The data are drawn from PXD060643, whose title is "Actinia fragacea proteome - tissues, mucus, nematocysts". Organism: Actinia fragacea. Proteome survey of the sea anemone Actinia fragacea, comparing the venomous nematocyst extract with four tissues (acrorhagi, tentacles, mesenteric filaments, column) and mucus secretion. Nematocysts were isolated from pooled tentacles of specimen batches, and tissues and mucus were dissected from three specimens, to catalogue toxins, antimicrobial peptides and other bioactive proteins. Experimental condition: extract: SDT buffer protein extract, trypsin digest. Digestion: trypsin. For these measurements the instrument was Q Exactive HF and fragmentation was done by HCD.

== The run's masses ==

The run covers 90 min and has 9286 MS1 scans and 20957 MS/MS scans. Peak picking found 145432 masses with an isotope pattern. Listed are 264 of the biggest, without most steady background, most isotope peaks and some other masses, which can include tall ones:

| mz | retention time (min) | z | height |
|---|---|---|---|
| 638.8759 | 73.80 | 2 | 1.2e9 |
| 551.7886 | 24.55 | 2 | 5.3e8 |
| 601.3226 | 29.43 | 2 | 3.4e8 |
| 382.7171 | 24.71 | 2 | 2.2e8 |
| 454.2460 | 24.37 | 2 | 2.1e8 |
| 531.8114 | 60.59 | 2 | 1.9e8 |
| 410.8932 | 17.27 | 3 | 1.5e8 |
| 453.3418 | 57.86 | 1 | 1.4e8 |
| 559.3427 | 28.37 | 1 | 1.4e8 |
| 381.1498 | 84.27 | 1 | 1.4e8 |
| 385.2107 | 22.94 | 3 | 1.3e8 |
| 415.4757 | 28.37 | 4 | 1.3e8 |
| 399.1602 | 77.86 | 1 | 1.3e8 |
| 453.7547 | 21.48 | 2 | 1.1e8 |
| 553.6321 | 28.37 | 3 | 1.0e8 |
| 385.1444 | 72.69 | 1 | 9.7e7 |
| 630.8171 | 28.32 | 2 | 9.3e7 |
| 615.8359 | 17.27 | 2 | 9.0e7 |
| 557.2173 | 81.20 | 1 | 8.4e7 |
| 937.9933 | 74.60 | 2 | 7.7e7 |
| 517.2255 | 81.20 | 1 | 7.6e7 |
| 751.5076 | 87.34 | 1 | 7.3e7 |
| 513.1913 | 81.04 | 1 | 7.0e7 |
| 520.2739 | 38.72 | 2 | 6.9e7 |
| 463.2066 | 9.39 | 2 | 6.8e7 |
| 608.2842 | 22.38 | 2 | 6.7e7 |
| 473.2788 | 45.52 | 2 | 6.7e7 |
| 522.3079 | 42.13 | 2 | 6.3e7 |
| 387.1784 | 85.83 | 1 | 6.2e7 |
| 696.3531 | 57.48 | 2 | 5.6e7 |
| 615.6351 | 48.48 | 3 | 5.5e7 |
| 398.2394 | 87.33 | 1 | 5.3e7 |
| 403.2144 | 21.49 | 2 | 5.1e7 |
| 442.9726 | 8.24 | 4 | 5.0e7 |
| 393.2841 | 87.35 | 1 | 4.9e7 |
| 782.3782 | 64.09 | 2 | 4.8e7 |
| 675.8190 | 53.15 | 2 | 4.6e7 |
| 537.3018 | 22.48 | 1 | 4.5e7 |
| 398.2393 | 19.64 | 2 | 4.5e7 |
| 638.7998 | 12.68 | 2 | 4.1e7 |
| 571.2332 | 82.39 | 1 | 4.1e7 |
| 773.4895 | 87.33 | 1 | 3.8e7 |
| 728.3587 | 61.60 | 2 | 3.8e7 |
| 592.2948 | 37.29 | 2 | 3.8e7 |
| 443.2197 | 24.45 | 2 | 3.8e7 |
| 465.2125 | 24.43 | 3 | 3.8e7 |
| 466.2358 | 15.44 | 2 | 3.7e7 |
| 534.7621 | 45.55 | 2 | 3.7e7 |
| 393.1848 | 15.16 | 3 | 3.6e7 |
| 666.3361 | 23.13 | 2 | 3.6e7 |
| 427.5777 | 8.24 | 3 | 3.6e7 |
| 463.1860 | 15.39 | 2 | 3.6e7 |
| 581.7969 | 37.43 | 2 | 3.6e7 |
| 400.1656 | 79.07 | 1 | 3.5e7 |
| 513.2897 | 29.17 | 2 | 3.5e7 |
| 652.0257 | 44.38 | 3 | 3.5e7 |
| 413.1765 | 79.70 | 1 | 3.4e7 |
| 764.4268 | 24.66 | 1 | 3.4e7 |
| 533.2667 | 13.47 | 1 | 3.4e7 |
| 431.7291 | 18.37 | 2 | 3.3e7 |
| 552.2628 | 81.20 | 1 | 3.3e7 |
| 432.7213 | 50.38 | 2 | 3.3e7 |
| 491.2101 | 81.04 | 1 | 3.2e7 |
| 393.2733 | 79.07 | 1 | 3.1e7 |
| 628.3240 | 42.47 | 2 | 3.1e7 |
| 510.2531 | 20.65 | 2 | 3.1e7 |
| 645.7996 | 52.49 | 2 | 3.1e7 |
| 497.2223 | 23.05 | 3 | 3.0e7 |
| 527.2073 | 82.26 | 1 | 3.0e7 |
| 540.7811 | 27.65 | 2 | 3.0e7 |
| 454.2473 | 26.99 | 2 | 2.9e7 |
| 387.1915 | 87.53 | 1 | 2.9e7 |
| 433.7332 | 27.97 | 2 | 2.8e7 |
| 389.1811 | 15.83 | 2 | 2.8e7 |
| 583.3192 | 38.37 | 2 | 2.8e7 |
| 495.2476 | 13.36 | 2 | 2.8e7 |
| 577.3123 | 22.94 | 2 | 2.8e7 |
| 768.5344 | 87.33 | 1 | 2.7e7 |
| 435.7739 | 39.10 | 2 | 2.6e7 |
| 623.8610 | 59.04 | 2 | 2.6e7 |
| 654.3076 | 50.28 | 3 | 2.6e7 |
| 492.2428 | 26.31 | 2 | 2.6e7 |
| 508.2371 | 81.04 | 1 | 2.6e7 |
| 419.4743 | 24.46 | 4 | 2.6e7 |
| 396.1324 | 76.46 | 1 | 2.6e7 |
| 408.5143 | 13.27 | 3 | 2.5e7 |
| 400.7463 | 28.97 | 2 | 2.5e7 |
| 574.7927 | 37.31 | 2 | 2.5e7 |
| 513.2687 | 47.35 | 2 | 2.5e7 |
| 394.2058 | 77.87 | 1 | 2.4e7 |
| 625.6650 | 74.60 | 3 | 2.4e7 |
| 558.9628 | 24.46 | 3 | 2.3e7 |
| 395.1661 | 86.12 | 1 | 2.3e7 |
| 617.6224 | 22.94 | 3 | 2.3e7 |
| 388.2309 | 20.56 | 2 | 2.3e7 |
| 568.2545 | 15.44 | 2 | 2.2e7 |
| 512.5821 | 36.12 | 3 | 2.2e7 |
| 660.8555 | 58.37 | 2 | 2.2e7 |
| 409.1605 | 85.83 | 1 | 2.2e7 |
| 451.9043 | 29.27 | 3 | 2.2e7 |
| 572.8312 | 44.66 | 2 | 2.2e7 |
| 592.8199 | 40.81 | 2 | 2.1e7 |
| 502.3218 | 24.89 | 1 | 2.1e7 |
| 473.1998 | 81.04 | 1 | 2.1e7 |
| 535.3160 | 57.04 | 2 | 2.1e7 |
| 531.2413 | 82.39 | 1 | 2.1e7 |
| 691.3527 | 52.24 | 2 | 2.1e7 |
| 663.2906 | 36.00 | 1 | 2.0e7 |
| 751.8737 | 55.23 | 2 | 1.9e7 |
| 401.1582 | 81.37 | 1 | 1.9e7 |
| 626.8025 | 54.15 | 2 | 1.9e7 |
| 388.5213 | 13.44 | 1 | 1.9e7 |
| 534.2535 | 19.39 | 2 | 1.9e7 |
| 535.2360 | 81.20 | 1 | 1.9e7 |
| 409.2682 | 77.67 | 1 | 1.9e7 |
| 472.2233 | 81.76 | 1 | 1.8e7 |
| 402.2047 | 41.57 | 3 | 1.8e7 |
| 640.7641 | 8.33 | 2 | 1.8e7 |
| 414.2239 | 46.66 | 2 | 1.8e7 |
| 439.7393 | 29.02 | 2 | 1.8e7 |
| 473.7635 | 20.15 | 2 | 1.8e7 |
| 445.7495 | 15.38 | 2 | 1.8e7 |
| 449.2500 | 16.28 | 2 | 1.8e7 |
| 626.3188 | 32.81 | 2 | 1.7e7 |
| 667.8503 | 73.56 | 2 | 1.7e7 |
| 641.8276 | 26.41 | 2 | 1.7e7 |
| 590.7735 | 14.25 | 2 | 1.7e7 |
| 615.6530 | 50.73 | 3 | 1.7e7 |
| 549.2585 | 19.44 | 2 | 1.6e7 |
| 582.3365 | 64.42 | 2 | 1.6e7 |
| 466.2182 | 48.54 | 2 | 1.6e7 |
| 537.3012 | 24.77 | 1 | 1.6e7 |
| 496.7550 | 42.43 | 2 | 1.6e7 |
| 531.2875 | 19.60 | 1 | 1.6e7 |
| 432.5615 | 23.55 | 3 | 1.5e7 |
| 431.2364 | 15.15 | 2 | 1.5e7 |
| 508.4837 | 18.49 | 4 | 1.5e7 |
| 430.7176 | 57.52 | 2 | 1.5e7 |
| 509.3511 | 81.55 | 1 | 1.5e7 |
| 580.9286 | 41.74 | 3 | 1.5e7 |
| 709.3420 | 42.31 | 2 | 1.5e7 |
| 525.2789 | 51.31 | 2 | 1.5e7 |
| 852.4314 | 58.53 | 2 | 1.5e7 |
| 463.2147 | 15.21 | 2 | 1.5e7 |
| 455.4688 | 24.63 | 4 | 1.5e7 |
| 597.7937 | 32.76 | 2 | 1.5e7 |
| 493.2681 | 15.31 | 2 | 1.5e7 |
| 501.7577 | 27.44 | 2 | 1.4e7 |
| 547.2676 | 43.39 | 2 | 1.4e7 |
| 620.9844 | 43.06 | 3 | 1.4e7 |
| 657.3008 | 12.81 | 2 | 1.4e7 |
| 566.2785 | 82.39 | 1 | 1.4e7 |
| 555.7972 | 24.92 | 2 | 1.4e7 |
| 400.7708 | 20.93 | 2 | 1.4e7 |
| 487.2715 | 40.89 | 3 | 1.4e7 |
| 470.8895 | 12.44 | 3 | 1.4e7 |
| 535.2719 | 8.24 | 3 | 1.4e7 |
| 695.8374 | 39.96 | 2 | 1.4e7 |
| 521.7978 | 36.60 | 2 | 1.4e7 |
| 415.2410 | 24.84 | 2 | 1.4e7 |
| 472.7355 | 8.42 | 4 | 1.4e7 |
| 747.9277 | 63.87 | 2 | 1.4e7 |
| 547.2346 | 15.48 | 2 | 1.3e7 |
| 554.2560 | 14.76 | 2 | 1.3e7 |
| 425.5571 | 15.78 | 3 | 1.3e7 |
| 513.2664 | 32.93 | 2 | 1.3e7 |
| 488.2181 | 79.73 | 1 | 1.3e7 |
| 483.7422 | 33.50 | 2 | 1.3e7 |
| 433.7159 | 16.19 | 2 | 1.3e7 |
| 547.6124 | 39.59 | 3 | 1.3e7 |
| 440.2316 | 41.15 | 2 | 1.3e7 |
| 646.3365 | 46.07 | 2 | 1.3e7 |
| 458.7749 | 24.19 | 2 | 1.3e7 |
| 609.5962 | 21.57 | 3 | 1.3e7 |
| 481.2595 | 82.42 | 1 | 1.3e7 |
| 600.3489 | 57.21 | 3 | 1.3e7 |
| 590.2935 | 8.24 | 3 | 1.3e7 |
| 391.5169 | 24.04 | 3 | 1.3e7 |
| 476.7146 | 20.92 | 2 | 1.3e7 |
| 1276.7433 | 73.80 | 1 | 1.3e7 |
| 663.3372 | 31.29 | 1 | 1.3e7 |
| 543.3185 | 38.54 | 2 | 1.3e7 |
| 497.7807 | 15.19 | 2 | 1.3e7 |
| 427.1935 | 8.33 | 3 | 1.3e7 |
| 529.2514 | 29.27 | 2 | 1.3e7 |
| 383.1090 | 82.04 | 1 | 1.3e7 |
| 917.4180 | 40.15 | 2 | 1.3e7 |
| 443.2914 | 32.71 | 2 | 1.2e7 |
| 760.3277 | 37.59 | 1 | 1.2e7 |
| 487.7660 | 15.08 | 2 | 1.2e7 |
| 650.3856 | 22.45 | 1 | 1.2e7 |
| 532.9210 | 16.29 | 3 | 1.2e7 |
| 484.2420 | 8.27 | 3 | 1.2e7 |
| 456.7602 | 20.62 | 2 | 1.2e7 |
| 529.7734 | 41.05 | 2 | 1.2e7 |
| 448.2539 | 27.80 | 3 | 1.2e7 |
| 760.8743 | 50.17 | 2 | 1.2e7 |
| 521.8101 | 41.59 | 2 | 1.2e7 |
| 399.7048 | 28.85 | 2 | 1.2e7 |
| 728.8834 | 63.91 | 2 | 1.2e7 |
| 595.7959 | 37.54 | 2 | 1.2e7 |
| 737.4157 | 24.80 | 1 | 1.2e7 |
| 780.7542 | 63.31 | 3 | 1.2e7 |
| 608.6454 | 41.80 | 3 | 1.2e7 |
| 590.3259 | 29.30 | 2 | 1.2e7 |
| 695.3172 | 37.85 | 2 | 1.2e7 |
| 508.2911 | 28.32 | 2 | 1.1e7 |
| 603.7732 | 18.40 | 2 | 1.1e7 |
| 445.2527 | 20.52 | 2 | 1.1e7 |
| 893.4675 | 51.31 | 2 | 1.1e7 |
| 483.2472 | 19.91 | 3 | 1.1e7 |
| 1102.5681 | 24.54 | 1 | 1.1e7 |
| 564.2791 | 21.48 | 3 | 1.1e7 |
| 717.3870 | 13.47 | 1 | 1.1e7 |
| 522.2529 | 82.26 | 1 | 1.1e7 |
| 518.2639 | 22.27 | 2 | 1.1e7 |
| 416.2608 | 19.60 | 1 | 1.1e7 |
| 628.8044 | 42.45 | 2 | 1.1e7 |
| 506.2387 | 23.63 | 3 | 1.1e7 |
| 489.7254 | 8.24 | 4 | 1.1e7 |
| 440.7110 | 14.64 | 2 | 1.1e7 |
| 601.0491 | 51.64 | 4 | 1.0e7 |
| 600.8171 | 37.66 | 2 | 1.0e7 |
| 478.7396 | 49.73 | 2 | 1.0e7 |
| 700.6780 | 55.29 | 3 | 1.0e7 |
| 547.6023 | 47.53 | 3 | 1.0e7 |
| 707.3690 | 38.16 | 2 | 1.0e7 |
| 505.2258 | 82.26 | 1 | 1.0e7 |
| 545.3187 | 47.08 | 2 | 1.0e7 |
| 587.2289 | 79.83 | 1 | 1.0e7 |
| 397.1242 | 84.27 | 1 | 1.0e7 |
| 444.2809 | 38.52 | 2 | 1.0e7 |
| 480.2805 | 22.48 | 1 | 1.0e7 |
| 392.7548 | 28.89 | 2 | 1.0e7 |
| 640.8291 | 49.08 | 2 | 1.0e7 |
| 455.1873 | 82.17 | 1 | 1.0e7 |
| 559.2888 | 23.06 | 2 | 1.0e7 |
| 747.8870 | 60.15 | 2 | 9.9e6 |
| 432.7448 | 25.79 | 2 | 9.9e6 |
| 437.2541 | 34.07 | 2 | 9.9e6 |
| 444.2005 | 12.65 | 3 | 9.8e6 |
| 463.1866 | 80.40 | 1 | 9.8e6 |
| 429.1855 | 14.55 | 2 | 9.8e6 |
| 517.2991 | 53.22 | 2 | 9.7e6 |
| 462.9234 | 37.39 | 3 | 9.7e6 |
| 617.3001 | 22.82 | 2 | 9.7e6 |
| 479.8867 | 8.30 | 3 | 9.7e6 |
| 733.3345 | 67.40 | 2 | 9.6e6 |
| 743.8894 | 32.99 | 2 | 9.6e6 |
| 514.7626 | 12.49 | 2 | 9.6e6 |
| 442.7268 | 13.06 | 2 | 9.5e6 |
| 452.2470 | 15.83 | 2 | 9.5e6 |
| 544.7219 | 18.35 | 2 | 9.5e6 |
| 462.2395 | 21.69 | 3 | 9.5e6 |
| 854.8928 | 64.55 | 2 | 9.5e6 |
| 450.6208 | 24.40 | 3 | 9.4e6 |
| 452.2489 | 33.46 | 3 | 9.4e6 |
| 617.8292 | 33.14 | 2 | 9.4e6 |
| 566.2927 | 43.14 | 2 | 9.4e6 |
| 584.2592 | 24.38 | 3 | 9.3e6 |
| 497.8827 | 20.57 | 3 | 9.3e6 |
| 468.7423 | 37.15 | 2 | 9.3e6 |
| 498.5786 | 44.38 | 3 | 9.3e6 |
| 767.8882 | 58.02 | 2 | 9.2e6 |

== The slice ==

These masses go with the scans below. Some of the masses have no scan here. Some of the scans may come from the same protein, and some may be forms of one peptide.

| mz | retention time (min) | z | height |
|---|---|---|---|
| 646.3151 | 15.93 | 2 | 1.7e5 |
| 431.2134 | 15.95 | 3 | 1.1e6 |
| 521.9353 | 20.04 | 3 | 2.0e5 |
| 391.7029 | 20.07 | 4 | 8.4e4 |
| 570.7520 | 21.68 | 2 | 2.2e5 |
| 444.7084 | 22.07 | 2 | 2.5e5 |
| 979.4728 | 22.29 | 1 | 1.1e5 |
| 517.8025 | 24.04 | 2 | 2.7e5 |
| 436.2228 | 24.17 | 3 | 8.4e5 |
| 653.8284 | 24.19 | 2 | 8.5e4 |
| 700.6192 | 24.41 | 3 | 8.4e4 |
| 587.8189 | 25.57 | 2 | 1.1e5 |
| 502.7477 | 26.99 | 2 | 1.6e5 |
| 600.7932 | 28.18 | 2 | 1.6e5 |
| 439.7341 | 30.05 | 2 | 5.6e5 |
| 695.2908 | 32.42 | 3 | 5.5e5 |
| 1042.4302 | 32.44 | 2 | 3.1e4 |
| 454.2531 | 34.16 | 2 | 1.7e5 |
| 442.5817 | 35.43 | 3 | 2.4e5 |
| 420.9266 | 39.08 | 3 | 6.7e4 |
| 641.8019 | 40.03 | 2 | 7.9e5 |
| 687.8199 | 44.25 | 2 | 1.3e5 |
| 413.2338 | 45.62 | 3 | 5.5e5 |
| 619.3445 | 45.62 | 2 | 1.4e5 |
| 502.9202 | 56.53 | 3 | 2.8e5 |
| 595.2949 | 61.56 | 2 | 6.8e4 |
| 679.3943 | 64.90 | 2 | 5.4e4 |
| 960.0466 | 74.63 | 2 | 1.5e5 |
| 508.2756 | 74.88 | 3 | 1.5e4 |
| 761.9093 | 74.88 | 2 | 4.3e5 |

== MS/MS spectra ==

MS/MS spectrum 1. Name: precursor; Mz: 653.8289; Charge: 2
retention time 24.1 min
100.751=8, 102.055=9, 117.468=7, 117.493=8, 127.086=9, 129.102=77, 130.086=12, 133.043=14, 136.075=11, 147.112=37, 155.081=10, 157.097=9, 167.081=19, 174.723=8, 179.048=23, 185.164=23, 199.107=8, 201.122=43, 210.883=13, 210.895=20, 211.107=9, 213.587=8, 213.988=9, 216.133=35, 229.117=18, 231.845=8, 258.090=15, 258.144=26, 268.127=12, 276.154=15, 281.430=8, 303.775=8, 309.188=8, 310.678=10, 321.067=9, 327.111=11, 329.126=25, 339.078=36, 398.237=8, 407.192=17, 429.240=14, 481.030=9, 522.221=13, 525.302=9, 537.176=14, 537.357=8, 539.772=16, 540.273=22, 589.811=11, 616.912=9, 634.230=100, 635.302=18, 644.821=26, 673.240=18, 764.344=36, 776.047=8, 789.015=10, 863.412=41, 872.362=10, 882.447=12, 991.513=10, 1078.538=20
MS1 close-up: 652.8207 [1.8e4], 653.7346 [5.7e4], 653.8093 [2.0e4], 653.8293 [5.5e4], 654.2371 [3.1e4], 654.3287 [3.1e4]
Matches:
- EVSKVEIDMEK	99%
Peaks accounted for: y1-H2O = 129.102; a2 = 201.122; y7 = 863.412; y1 = 147.112; y6 = 764.344; y2-H2O = 258.144; prec-H2O(2+) = 644.821; y9 = 1078.538; b2 = 229.117; y5 = 635.302; y3 = 407.192; y9(2+) = 539.772; y2 = 276.154; y4 = 522.221; b8-H2O = 882.447; y1-NH3 = 130.086; y8 = 991.513; a1 = 102.055; b5-H2O = 525.302; b2-H2O = 211.107

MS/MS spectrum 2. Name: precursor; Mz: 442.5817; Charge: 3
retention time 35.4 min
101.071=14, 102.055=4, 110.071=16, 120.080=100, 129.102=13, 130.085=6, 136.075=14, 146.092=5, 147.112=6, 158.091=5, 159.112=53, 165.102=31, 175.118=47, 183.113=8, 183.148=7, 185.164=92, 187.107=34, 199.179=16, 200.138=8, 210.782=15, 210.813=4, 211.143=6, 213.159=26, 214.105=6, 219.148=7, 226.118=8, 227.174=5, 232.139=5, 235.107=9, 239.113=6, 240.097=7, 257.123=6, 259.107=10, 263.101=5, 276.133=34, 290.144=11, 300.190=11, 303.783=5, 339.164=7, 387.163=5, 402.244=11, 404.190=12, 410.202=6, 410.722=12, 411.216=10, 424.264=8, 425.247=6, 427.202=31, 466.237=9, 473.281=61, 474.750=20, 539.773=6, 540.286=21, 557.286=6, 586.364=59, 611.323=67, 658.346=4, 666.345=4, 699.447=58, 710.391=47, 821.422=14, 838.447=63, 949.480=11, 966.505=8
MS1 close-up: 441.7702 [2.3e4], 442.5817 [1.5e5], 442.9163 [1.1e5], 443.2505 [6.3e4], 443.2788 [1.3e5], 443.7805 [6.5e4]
Matches:
- LVFQQVAIHDR	99%
Peaks accounted for: immonium F = 120.080; a2 = 185.164; y5 = 611.323; y7 = 838.447; y6 = 710.391; y1 = 175.118; int FQ = 276.133; y3 = 427.202; b2 = 213.159; y4 = 540.286; y8-H2O(2+) = 474.750; immonium H = 110.071; y7-NH3 = 821.422; immonium Q = 101.071; y7-H2O(2+) = 410.722; int FQQ = 404.190; y8-NH3 = 949.480; y2 = 290.144; y7-NH3(2+) = 411.216; y8 = 966.505; y9(2+) = 557.286; y3(2+) = 214.105; int QQ = 257.123; y1-NH3 = 158.091

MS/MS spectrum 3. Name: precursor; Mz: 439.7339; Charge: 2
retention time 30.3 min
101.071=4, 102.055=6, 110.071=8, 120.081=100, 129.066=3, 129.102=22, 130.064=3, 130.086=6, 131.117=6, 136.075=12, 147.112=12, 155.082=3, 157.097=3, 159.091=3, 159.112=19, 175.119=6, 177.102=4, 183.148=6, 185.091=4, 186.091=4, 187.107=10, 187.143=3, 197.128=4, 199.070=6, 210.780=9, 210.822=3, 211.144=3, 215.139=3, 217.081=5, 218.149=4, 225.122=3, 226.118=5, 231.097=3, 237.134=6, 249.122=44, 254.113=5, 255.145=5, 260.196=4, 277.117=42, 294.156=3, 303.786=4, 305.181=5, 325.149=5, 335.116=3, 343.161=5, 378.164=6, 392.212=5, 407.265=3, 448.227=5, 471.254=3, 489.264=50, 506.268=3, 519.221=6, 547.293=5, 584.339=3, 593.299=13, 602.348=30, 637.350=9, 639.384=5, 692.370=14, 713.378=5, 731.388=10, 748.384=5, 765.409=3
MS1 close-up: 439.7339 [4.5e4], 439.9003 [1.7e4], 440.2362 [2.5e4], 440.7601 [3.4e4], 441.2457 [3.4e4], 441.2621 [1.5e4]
Matches:
- FELPSSAK	99%
Peaks accounted for: immonium F = 120.081; y5 = 489.264; a2 = 249.122; b2 = 277.117; y6 = 602.348; y1-H2O = 129.102; y1 = 147.112; y7 = 731.388; immonium E = 102.055; int LP-CO = 183.148; y1-NH3 = 130.086; int PSSA = 343.161; y3 = 305.181; y4 = 392.212; y7-H2O = 713.378; int PS = 185.091; y2 = 218.149; y5-H2O = 471.254; int PS-CO = 157.097; y6-H2O = 584.339; int LP = 211.144

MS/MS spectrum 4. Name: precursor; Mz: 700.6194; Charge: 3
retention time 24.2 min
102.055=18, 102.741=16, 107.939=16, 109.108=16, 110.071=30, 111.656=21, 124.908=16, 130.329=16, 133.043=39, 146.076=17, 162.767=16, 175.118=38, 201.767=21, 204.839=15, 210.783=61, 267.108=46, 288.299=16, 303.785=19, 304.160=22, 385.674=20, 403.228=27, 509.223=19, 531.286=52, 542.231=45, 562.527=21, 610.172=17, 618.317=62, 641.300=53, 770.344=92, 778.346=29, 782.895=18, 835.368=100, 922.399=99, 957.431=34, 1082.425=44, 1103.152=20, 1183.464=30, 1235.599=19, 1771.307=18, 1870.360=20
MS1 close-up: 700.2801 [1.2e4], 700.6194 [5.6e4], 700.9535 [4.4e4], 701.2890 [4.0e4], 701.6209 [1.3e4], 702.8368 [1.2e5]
Matches:
- HEFQVEM[Oxidation]TC[Carbamidomethyl]SGC[Carbamidomethyl]SGAVER	99%
Peaks accounted for: y8 = 835.368; y9 = 922.399; b6 = 770.344; y6 = 618.317; b5 = 641.300; y5 = 531.286; b2 = 267.108; b4 = 542.231; y10 = 1082.425; immonium C(cam) = 133.043; y1 = 175.118; immonium H = 110.071; y7 = 778.346; y3 = 403.228; y2 = 304.160; b6(2+) = 385.674; immonium E = 102.055

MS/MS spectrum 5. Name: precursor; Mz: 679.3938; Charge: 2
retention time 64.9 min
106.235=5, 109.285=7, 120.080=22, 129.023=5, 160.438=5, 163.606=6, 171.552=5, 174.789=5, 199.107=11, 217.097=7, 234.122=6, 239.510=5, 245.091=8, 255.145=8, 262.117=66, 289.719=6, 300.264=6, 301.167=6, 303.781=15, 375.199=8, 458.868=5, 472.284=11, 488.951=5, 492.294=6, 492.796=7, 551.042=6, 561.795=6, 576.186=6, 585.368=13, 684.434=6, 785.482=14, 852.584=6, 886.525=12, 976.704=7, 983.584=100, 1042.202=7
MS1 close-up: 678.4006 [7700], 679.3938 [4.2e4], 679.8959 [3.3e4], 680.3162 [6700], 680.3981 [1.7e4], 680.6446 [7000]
Matches:
- FNIPTTVLPSIR	99%
Peaks accounted for: y9 = 983.584; b2 = 262.117; immonium F = 120.080; y7 = 785.482; y5 = 585.368; y8 = 886.525; y4 = 472.284; int PT = 199.107; b3 = 375.199; b2-NH3 = 245.091; y9(2+) isotope = 492.796; y9(2+) = 492.294; y6 = 684.434; a2 = 234.122

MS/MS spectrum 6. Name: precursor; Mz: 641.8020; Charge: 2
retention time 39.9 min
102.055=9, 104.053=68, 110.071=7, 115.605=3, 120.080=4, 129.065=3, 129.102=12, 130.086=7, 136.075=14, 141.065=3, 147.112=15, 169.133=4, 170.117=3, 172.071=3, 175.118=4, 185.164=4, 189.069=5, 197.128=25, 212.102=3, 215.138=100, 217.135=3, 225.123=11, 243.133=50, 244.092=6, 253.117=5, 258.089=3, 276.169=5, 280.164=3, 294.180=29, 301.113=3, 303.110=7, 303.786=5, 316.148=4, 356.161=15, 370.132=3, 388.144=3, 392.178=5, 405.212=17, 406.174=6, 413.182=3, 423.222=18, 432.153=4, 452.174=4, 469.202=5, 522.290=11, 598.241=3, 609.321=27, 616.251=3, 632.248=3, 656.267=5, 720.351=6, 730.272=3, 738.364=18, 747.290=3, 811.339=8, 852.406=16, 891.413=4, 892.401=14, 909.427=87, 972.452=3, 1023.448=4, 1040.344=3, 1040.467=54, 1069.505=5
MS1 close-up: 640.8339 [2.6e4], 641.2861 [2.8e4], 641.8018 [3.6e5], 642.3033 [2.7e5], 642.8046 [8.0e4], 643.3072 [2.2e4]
Matches:
- ELMGNESVEFK	99%
Peaks accounted for: a2 = 215.138; y8 = 909.427; immonium M = 104.053; y9 = 1040.467; b2 = 243.133; y2 = 294.180; y5 = 609.321; y3 = 423.222; y6 = 738.364; y3-H2O = 405.212; y7 = 852.406; b3-H2O = 356.161; y1 = 147.112; y8-NH3 = 892.401; y1-H2O = 129.102; y4 = 522.290; b2-H2O = 225.123; a1 = 102.055; y1-NH3 = 130.086; int MGN = 303.110; y6-H2O = 720.351; int NE = 244.092; int MG = 189.069; b6-H2O = 656.267; y2-H2O = 276.169; int ESV = 316.148; int MGNE = 432.153; immonium F = 120.080; y9-NH3 = 1023.448; y8-H2O = 891.413; int GNE = 301.113; b4-H2O = 413.182; int GN = 172.071; int GNES = 388.144

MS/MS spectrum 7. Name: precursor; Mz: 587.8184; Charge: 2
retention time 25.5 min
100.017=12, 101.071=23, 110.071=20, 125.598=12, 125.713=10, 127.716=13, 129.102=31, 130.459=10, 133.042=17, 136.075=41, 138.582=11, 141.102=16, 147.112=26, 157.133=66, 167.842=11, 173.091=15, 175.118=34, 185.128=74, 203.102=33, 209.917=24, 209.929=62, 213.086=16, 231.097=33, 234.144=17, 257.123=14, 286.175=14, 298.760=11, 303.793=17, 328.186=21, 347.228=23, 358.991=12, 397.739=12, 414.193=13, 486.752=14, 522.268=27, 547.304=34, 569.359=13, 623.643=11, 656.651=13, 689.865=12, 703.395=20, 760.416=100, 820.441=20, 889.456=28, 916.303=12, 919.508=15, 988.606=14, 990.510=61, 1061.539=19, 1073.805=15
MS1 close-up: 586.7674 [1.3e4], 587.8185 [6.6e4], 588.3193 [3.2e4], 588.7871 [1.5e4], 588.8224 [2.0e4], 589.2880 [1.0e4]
Matches:
- IATEGGVAEISK	99%
Peaks accounted for: y8 = 760.416; b2 = 185.128; a2 = 157.133; y10 = 990.510; y5 = 547.304; int TE = 231.097; int TE-CO = 203.102; y1-H2O = 129.102; y9 = 889.456; y11-H2O(2+) = 522.268; y1 = 147.112; y3 = 347.228; y7 = 703.395; y11 = 1061.539; y2 = 234.144; int TE-H2O = 213.086; int AT = 173.091; b3 = 286.175; y10-H2O(2+) = 486.752

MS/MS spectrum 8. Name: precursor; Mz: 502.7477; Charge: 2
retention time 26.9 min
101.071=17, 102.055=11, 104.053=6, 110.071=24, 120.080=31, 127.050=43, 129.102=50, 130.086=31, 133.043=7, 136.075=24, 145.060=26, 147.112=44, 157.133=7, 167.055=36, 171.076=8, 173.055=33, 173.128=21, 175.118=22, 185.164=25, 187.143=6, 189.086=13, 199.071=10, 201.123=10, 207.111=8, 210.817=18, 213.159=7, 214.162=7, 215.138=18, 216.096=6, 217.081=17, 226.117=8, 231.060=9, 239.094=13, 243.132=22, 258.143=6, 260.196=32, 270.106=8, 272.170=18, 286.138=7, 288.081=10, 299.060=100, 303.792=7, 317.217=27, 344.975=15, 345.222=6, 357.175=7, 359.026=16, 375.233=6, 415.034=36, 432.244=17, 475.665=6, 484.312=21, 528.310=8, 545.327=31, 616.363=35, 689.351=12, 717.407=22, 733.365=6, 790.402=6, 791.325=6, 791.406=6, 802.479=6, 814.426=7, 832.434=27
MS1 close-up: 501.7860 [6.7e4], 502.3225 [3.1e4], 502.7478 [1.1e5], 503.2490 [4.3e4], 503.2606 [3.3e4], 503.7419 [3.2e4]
Matches:
- GDDTALN[Deamidated]GIK	99%
Peaks accounted for: y1-H2O = 129.102; y1 = 147.112; y6 = 616.363; b2 = 173.055; y2 = 260.196; y1-NH3 = 130.086; y5 = 545.327; y3 = 317.217; y8 = 832.434; a2 = 145.060; y7 = 717.407; y4 = 432.244; b3 = 288.081; int ALN[Deamidated]G = 357.175; int LN[Deamidated]G = 286.138; y8-H2O = 814.426

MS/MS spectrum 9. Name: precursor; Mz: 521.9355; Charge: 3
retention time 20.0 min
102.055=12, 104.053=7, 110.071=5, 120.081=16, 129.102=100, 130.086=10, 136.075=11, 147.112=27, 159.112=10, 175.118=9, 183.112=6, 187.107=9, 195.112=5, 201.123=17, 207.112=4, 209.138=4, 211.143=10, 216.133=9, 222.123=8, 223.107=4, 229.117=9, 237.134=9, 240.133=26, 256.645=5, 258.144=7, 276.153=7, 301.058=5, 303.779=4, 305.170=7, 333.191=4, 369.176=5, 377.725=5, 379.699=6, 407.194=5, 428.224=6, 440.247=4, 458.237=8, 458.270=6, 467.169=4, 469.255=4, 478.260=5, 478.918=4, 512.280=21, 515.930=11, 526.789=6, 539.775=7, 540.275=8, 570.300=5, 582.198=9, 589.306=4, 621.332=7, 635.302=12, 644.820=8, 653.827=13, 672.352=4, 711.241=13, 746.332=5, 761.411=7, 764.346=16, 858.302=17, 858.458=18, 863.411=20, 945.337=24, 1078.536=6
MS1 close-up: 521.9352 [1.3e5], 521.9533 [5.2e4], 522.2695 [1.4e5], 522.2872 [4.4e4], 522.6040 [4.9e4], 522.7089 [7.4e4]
Compared with scan 1, this peptide measures about 257.14 Da heavier. Recurring here: scan 1's y1, y2, y3, y5, y6, y7, y9 and y9(2+).
Matches:
- EKEVSKVEIDMEK	99%
Peaks accounted for: y1-H2O = 129.102; y1 = 147.112; b2-H2O = 240.133; y7 = 863.411; y6 = 764.346; y11(2+) = 653.827; y5 = 635.302; a1 = 102.055; prec-H2O(3+) = 515.930; y1-NH3 = 130.086; b11(2+) = 644.820; y9(2+) isotope = 540.275; b2 = 258.144; immonium M = 104.053; y2 = 276.153; y9(2+) = 539.775; y9 = 1078.536; y6-H2O = 746.332; y3 = 407.194; b3-H2O = 369.176; b10-H2O(2+) = 570.300; y12(3+) = 478.918; y10(2+) = 589.306

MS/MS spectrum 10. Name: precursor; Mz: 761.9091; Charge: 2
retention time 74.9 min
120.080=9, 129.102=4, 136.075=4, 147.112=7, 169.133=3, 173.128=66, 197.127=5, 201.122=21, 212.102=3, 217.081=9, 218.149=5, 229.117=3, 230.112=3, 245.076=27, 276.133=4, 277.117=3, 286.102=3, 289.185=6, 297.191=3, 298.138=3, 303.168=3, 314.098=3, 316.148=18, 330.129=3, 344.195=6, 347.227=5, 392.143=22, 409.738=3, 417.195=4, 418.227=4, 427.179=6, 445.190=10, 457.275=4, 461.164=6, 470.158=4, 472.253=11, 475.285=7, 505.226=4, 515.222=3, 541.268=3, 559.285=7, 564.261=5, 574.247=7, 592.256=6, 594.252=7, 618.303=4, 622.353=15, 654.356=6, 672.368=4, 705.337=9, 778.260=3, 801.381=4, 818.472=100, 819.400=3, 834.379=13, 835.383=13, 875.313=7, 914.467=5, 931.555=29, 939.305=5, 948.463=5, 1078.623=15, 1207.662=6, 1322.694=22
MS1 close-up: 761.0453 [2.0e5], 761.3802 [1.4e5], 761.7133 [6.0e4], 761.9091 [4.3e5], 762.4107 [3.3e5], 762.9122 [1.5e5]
Matches:
- SIDEFLPVFQSLK	99%
Peaks accounted for: y7 = 818.472; a2 = 173.128; y8 = 931.555; int DE = 245.076; int DEF = 392.143; y11 = 1322.694; b2 = 201.122; b3 = 316.148; y9 = 1078.623; y5 = 622.353; int PVFQ = 472.253; b4 = 445.190; b6 = 705.337; int DE-CO = 217.081; immonium F = 120.080; int PVFQS = 559.285; y1 = 147.112; b5-H2O = 574.247; y4 = 475.285; b4-H2O = 427.179; b5 = 592.256; y10 = 1207.662; int PVF = 344.195; y3 = 347.227; a5 = 564.261; int PV = 197.127; int IDEF = 505.226; y4-H2O = 457.275; int PVFQSL = 672.368; y1-H2O = 129.102; int FQ = 276.133; a4 = 417.195; y7(2+) = 409.738; int EF = 277.117; int PV-CO = 169.133; int ID = 229.117; b3-H2O = 298.138

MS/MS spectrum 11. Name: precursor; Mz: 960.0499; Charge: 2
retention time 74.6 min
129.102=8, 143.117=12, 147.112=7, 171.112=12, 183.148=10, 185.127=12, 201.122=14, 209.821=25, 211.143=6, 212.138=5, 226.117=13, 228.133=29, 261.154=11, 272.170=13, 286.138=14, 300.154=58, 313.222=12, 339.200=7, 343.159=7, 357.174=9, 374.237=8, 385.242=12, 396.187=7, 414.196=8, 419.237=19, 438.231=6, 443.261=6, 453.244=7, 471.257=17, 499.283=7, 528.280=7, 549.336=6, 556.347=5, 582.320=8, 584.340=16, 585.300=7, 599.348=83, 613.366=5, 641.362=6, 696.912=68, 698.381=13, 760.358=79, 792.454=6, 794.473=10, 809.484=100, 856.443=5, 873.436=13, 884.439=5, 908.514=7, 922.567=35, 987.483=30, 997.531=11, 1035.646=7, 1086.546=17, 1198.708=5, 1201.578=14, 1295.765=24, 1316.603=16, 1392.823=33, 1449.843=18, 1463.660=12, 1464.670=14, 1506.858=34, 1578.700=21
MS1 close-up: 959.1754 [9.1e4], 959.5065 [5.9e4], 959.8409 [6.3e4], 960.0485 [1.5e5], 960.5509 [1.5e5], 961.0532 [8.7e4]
Matches:
- IADIGGPPYLLPLPQLNK	99%
Peaks accounted for: y7 = 809.484; y5 = 599.348; y12(2+) = 696.912; b3 = 300.154; y8 = 922.567; y14 = 1506.858; y12 = 1392.823; int LN = 228.133; y11 = 1295.765; y13 = 1449.843; int PPYL = 471.257; int PPYLL = 584.340; int DIG = 286.138; int PQ = 226.117; b2 = 185.127; int IG = 171.112; int IG-CO = 143.117; y2 = 261.154; b10 = 997.531; int LP-CO = 183.148; int ADIG = 357.174; y3 = 374.237; y1-H2O = 129.102; y5-NH3 = 582.320; int DIGG = 343.159; y9 = 1035.646; int LPQ = 339.200; y1 = 147.112; int PQLN = 453.244; y7-NH3 = 792.454; int PLPQL = 549.336; int LP = 211.143; b9 = 884.439; y10 = 1198.708

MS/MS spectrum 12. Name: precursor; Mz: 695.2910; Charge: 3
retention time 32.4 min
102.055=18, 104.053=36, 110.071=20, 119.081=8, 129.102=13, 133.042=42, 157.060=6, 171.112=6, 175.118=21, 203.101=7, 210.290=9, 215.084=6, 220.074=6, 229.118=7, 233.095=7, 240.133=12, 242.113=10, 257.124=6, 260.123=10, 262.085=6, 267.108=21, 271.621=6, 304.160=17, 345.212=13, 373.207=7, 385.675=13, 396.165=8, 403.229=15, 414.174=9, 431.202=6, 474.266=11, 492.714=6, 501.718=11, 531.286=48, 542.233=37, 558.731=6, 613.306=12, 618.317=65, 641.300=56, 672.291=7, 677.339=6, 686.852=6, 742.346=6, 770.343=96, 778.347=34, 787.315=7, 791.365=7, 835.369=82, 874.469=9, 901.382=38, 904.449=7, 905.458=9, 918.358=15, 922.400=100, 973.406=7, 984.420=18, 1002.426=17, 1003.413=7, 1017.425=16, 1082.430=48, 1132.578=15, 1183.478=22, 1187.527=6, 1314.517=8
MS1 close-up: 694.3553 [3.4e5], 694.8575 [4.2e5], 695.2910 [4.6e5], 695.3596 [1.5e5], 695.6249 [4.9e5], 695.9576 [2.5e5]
Against scan 4, this peptide measures about 15.99 Da lighter. Shared peaks include scan 4's y2, y3, y5, y6, y7, y8, y9 and y10.
Matches:
- HEFQVEMTC[Carbamidomethyl]SGC[Carbamidomethyl]SGAVER	99%
Peaks accounted for: y9 = 922.400; b6 = 770.343; y8 = 835.369; y6 = 618.317; b5 = 641.300; y5 = 531.286; y10 = 1082.430; immonium C(cam) = 133.042; b7 = 901.382; b4 = 542.233; immonium M = 104.053; y7 = 778.347; y11 = 1183.478; b2 = 267.108; y1 = 175.118; immonium H = 110.071; b8-H2O = 984.420; immonium E = 102.055; y2 = 304.160; b8 = 1002.426; y3 = 403.229; b6(2+) = 385.675; a5 = 613.306; y4 = 474.266; b8(2+) = 501.718; b3 = 414.174; y12 = 1314.517; b3-H2O = 396.165; int VE = 229.118; int MT = 233.095; b8-H2O(2+) = 492.714; b4(2+) = 271.621; int AV = 171.112; a6 = 742.346; int TC[Carbamidomethyl] = 262.085; int MT-H2O = 215.084

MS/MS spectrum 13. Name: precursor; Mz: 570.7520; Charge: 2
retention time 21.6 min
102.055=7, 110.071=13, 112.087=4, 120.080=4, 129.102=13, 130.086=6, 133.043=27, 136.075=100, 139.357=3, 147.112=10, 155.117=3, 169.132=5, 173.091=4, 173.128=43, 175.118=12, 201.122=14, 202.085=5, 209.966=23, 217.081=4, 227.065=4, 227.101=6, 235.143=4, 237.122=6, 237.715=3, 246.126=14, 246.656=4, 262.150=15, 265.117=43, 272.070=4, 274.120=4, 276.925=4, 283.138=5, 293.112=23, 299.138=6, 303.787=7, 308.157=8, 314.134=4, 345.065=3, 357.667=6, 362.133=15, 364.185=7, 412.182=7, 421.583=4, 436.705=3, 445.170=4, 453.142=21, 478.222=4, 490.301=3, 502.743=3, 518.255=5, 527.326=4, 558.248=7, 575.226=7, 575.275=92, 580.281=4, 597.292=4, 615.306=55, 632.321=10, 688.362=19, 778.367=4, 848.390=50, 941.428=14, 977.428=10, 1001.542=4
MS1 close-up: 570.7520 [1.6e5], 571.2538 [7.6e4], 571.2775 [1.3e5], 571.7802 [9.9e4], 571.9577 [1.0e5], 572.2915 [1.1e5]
Matches:
- YEC[Carbamidomethyl]LPSESR	99%
Peaks accounted for: immonium Y = 136.075; y5 = 575.275; y7 = 848.390; a2 = 265.117; immonium C(cam) = 133.043; b2 = 293.112; b3 = 453.142; y6 = 688.362; y2 = 262.150; int C[Carbamidomethyl]L-CO = 246.126; y1 = 175.118; y8 = 977.428; immonium E = 102.055; y5-NH3 = 558.248; y4 = 478.222; immonium R-NH3 = 112.087; int C[Carbamidomethyl]L = 274.120; int PSE = 314.134; int SE = 217.081

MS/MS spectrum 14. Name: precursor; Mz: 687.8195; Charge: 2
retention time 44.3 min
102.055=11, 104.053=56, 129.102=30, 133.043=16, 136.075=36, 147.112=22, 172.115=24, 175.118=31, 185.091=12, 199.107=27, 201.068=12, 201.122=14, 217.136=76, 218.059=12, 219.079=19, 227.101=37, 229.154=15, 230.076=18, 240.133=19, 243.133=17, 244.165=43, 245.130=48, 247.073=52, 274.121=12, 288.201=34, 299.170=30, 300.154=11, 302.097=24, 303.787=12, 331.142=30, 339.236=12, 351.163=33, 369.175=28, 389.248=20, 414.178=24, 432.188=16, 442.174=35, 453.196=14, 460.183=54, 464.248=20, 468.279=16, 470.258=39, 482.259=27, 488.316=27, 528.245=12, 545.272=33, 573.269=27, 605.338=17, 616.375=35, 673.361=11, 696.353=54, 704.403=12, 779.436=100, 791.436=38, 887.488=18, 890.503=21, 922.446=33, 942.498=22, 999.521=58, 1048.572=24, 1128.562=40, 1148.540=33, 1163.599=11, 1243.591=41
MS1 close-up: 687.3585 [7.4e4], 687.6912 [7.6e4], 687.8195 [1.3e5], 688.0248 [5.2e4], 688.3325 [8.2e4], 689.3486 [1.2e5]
Matches:
- MDEGYYQVTLR	99%
Peaks accounted for: y6 = 779.436; y8 = 999.521; immonium M = 104.053; b2 = 247.073; y10 = 1243.591; y9 = 1128.562; immonium Y = 136.075; y5 = 616.375; y2 = 288.201; y1 = 175.118; y4 = 488.316; int DEG = 302.097; y7 = 942.498; y3 = 389.248; a2 = 219.079; immonium E = 102.055
Likely co-fragmented peptide: NPDGTVSVSFVPR/2 at m/z 687.85, with y5 = 605.338; y6 = 704.403; y7 = 791.436; y8 = 890.503; y10 = 1048.572; y11 = 1163.599

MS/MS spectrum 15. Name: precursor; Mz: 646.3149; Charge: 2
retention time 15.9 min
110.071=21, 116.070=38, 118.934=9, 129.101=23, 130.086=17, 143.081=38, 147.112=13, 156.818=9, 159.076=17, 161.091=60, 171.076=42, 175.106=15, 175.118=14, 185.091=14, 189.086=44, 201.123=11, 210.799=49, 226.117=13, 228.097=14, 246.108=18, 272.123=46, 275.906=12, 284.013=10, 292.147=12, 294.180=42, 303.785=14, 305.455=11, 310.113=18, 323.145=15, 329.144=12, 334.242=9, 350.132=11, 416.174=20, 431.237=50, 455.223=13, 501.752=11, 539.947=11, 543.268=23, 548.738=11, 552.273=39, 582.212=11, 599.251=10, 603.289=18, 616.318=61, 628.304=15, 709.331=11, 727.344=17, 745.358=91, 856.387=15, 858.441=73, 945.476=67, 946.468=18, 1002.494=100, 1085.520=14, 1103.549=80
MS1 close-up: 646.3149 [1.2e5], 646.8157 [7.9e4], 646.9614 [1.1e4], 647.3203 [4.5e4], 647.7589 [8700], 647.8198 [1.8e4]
Matches:
- STTGSLEGQHFK	99%
Peaks accounted for: y9 = 1002.494; y6 = 745.358; y10 = 1103.549; y7 = 858.441; y8 = 945.476; y5 = 616.318; a2 = 161.091; y3 = 431.237; b3-H2O = 272.123; b2 = 189.086; b2-H2O = 171.076; y2 = 294.180; y10(2+) = 552.273; y1-H2O = 129.101; y10-H2O(2+) = 543.268; immonium H = 110.071; b5-H2O = 416.174; int TGS = 246.108; y6-H2O = 727.344; int TG = 159.076; y1-NH3 = 130.086; int GQH = 323.145; int TGS-H2O = 228.097; y10-H2O = 1085.520; y1 = 147.112; b4-H2O = 329.144; y9(2+) = 501.752; int SL = 201.123

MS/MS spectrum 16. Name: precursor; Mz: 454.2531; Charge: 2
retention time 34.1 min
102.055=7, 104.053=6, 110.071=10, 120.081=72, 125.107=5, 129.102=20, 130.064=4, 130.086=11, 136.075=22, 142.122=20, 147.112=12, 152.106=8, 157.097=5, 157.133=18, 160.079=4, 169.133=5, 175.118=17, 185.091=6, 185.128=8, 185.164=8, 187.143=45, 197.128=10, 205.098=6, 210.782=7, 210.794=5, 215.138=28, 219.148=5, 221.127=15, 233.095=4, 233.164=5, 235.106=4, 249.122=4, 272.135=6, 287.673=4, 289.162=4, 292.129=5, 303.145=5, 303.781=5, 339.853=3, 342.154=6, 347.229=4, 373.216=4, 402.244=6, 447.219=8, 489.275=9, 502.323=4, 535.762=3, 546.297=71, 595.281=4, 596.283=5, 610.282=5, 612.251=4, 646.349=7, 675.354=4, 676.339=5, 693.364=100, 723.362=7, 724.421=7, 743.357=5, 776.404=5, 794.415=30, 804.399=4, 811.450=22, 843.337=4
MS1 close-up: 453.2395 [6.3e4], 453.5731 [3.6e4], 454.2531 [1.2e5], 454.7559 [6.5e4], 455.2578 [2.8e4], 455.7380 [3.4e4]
Matches:
- LTFGSINR	99%
Peaks accounted for: y6 = 693.364; immonium F = 120.081; y5 = 546.297; a2 = 187.143; y7 = 794.415; b2 = 215.138; y1 = 175.118; int TF-CO = 221.127; b2-H2O = 197.128; y4 = 489.275; y2-NH3 = 272.135; int FG = 205.098; y3 = 402.244; int FGS = 292.129; y6-NH3 = 676.339; y7-H2O = 776.404; y2 = 289.162; y6-H2O = 675.354; int TF = 249.122

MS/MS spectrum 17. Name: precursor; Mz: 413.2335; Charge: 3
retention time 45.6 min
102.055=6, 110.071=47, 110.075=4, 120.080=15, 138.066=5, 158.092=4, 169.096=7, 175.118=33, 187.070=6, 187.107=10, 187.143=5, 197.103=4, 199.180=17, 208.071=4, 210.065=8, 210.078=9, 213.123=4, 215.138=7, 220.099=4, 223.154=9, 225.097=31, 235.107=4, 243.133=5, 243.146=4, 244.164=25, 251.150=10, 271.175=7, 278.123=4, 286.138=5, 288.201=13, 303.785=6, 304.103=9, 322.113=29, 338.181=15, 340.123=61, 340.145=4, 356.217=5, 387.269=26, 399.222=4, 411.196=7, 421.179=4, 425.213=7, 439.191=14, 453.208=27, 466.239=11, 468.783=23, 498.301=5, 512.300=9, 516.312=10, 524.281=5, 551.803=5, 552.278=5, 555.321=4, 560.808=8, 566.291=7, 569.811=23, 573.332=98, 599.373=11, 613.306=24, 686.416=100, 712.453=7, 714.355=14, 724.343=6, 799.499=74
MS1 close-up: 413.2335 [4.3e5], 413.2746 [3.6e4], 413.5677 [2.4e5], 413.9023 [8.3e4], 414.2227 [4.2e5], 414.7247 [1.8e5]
Matches:
- VDSHLLGEVLR	99%
Peaks accounted for: y6 = 686.416; y5 = 573.332; y7 = 799.499; int DSH = 340.123; immonium H = 110.071; y1 = 175.118; int SH = 225.097; int DSH-H2O = 322.113; int DSHL = 453.208; y3 = 387.269; y8(2+) = 468.783; y10(2+) = 569.811; int SHL = 338.181; b4 = 439.191; y2 = 288.201; int HL = 251.150; a2 = 187.107; y4 = 516.312; int HL-CO = 223.154; y9(2+) = 512.300; y10-H2O(2+) = 560.808; a4 = 411.196; y2-NH3 = 271.175; int GE = 187.070; immonium E = 102.055; a5 = 524.281; int GEV = 286.138; b5 = 552.278; y4-H2O = 498.301; int SH-CO = 197.103; int LGEV = 399.222; y1-NH3 = 158.092; y5-H2O = 555.321; b4-H2O = 421.179; b4(2+) = 220.099

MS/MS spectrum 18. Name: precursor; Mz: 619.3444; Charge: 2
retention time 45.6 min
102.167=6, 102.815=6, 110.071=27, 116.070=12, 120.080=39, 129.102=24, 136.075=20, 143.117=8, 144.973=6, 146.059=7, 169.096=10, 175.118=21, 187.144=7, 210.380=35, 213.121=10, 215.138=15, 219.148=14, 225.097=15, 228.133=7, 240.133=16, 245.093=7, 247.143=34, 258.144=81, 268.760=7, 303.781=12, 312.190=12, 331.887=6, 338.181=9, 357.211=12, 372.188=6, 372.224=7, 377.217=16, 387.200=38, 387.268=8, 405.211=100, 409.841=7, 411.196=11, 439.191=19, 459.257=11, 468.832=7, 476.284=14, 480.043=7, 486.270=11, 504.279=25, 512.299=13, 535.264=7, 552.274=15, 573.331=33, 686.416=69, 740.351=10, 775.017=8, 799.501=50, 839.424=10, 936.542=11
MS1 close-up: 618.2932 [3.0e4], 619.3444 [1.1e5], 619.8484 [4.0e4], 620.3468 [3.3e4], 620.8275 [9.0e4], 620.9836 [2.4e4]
Same neutral mass as scan 17, at another charge and at about the same time. The peaks in common include that scan's b4, b5, y1, y3, y5, y6, y7 and y9(2+).
Matches:
- VDSHLLGEVLR	99%
Peaks accounted for: y6 = 686.416; y7 = 799.501; y5 = 573.331; immonium H = 110.071; y1 = 175.118; b4 = 439.191; b5 = 552.274; y9(2+) = 512.299; a4 = 411.196; int SHL = 338.181; y3 = 387.268

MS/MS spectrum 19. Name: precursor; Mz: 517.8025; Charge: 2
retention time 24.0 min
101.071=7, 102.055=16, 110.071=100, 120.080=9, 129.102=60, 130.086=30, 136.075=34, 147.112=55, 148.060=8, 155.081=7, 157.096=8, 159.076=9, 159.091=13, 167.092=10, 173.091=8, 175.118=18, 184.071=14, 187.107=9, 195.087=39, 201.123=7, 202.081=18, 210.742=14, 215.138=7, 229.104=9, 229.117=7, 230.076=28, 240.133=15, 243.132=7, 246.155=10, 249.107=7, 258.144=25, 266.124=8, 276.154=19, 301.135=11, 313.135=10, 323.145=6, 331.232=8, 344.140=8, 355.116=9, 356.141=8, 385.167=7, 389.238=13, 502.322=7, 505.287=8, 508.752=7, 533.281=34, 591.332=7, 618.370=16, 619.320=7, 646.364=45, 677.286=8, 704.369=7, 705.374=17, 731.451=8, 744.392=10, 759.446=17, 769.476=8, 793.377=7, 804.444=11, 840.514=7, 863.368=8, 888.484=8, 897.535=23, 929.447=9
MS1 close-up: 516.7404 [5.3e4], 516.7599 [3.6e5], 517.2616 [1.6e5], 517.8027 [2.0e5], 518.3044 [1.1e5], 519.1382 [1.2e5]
Matches:
- HGAGPLLLEK	99%
Peaks accounted for: immonium H = 110.071; y1-H2O = 129.102; y1 = 147.112; b7 = 646.364; b2 = 195.087; b6 = 533.281; y1-NH3 = 130.086; y2-H2O = 258.144; y9 = 897.535; y2 = 276.154; b8 = 759.446; a7 = 618.370; immonium E = 102.055; y3 = 389.238; a2 = 167.092; a8 = 731.451; y7 = 769.476; a6 = 505.287; b3 = 266.124; b9 = 888.484; y4 = 502.322; int GP = 155.081; y8 = 840.514; int LE = 243.132; int LE-CO = 215.138; b4 = 323.145

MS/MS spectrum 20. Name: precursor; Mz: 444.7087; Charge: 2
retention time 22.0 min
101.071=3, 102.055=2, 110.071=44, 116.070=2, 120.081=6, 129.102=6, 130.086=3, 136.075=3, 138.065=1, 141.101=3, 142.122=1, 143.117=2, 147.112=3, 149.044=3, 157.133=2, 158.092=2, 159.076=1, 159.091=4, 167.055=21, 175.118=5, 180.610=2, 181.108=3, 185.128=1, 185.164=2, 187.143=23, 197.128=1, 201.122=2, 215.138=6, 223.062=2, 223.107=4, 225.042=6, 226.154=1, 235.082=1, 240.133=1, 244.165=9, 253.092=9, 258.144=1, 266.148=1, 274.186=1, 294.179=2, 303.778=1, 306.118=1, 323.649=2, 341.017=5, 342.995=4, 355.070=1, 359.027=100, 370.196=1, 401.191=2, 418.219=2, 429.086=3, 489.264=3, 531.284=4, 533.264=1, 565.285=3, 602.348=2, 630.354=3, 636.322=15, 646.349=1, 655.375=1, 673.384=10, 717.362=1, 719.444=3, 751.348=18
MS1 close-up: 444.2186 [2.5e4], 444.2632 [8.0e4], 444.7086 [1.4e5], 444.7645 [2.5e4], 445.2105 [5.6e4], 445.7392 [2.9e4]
Matches:
- HDAFWGR	99%
Peaks accounted for: immonium H = 110.071; y6 = 751.348; y5 = 636.322; b2 = 253.092; immonium F = 120.081; y1 = 175.118; immonium W = 159.091; y4 = 565.285; y3-NH3 = 401.191; y1-NH3 = 158.092; y3 = 418.219; b3-H2O = 306.118; b2-H2O = 235.082

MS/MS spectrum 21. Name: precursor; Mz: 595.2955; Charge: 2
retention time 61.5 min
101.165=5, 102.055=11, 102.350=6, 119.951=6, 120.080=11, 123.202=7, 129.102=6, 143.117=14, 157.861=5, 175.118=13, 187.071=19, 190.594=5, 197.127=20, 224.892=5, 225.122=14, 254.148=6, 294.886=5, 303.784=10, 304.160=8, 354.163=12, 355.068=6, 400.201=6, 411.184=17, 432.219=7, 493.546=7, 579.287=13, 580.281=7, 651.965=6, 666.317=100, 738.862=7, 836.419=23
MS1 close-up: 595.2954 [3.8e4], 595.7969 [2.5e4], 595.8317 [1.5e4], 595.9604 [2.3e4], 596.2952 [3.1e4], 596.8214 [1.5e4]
Matches:
- [Gln->pyro-Glu]-QLEGISFQER	99%
Peaks accounted for: y5 = 666.317; y7 = 836.419; a2 = 197.127; int EG = 187.071; b4 = 411.184; b2 = 225.122; y1 = 175.118; y4 = 579.287; b3 = 354.163; immonium F = 120.080; immonium E = 102.055; y2 = 304.160; y3 = 432.219

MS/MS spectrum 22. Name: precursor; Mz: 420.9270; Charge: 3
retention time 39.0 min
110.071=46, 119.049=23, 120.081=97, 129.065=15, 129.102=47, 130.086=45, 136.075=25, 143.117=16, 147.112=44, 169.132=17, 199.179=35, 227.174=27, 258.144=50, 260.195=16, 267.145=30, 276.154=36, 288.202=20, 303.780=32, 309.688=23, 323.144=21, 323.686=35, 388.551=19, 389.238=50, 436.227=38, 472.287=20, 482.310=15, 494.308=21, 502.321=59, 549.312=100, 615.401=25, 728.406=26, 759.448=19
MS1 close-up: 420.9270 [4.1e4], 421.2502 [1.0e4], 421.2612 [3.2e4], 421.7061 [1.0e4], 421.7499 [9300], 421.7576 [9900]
Compared with scan 19, this peptide measures about 226.17 Da heavier. The peaks in common include that scan's y1, y2, y3 and y4. Shifted by that mass: scan 19's b4 to 549.312 (b6 here), b6 to 759.448 (b8 here).
Matches:
- LLHGAGPLLLEK	99%
Peaks accounted for: b6 = 549.312; y4 = 502.321; y3 = 389.238; y2-H2O = 258.144; y1-H2O = 129.102; immonium H = 110.071; y1-NH3 = 130.086; y1 = 147.112; y2 = 276.154; b7(2+) = 323.686; a2 = 199.179; b2 = 227.174; y5 = 615.401; int HGAG = 323.144; b8 = 759.448; int GA = 129.065

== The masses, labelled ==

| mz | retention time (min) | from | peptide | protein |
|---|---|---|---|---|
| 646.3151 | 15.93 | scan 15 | STTGSLEGQHFK | Cathepsin L1-like (A0A6P8J027) |
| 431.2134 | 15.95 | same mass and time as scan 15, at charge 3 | STTGSLEGQHFK | Cathepsin L1-like (A0A6P8J027) |
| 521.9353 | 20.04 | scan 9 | EKEVSKVEIDMEK | Copper transport protein ATOX1 (A0A6P8J5W7) |
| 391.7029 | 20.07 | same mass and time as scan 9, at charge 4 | EKEVSKVEIDMEK | Copper transport protein ATOX1 (A0A6P8J5W7) |
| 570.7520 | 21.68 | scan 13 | YEC[Carbamidomethyl]LPSESR | Collagen alpha-1(XV) chain-like (A0A6P8IAL6) |
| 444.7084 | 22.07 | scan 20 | HDAFWGR | Collagen alpha-1(XV) chain-like (A0A6P8IAL6) |
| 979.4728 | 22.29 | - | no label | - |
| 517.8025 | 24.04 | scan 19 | HGAGPLLLEK | Mucin-5AC-like (A0A6P8H780) |
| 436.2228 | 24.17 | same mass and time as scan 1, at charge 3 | EVSKVEIDMEK | Copper transport protein ATOX1 (A0A6P8J5W7) |
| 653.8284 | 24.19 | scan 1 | EVSKVEIDMEK | Copper transport protein ATOX1 (A0A6P8J5W7) |
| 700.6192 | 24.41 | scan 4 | HEFQVEM[Oxidation]TC[Carbamidomethyl]SGC[Carbamidomethyl]SGAVER | Copper transport protein ATOX1 (A0A6P8J5W7) |
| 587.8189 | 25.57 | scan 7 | IATEGGVAEISK | Uncharacterized protein LOC116293538 isoform X1 (A0A6P8HKE0) |
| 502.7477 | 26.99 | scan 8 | GDDTALN[Deamidated]GIK | Vitelline membrane outer layer protein 1 homolog (A0A6P8HLZ2) |
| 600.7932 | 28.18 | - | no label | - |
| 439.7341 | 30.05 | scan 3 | FELPSSAK | Adseverin-like (A0A6P8I6H3) |
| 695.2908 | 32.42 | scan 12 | HEFQVEMTC[Carbamidomethyl]SGC[Carbamidomethyl]SGAVER | Copper transport protein ATOX1 (A0A6P8J5W7) |
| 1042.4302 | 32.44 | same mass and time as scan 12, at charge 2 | HEFQVEMTC[Carbamidomethyl]SGC[Carbamidomethyl]SGAVER | Copper transport protein ATOX1 (A0A6P8J5W7) |
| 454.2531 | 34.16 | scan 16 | LTFGSINR | Hemicentin-1-like (A0A6P8I233) |
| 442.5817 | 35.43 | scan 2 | LVFQQVAIHDR | a variant or close relative of Hemicentin-1-like (A0A6P8I233) |
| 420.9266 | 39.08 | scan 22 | LLHGAGPLLLEK | Mucin-5AC-like (A0A6P8H780) |
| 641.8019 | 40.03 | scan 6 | ELMGNESVEFK | Adseverin-like (A0A6P8I6H3) |
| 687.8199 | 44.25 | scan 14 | MDEGYYQVTLR | Hemicentin-1-like (A0A6P8I233) |
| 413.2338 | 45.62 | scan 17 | VDSHLLGEVLR | Myosin-2 essential light chain-like (A0A6P8HLU3) |
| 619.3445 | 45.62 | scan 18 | VDSHLLGEVLR | Myosin-2 essential light chain-like (A0A6P8HLU3) |
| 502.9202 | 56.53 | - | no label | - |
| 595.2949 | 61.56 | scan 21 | [Gln->pyro-Glu]-QLEGISFQER | Protein D2-like (A0A6P8HEJ6) |
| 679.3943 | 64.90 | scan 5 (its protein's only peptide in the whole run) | FNIPTTVLPSIR | Probable glycerol kinase (A0A6P8INL1) (rests on one peptide) |
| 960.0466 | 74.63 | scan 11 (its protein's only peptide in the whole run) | IADIGGPPYLLPLPQLNK | Ester hydrolase C11orf54 homolog (A0A6P8H9Y2) (rests on one peptide) |
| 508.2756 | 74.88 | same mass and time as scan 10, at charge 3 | SIDEFLPVFQSLK | Myosin-2 essential light chain-like (A0A6P8HLU3) |
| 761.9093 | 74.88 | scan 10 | SIDEFLPVFQSLK | Myosin-2 essential light chain-like (A0A6P8HLU3) |

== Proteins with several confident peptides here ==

- Scans 1, 4, 9 and 12: 3 peptides of Copper transport protein ATOX1 (LOC116308773, A0A6P8J5W7, Actinia tenebrosa). These scans cover residues 5-22 and 27-39 of its 70 residues.
- Scans 2, 14 and 16: 3 peptides of Hemicentin-1-like (LOC116295302, A0A6P8I233, Actinia tenebrosa) or of its close relatives.
- Scans 3 and 6: 2 peptides of Adseverin-like (LOC116296709, A0A6P8I6H3, Actinia tenebrosa). These scans cover residues 103-113 and 236-243 of its 836 residues.
- Scans 10, 17 and 18: 2 peptides of Myosin-2 essential light chain-like (LOC116290646, A0A6P8HLU3, Actinia tenebrosa). These scans cover residues 28-38 and 65-77 of its 150 residues.
- Scans 13 and 20: 2 peptides of Collagen alpha-1(XV) chain-like (LOC116299675, A0A6P8IAL6, Actinia tenebrosa). These scans cover residues 145-151 and 218-226 of its 231 residues.
- Scans 19 and 22: 2 peptides of Mucin-5AC-like (LOC116289460, A0A6P8H780, Actinia tenebrosa). These scans cover residues 651-662 of its 1165 residues.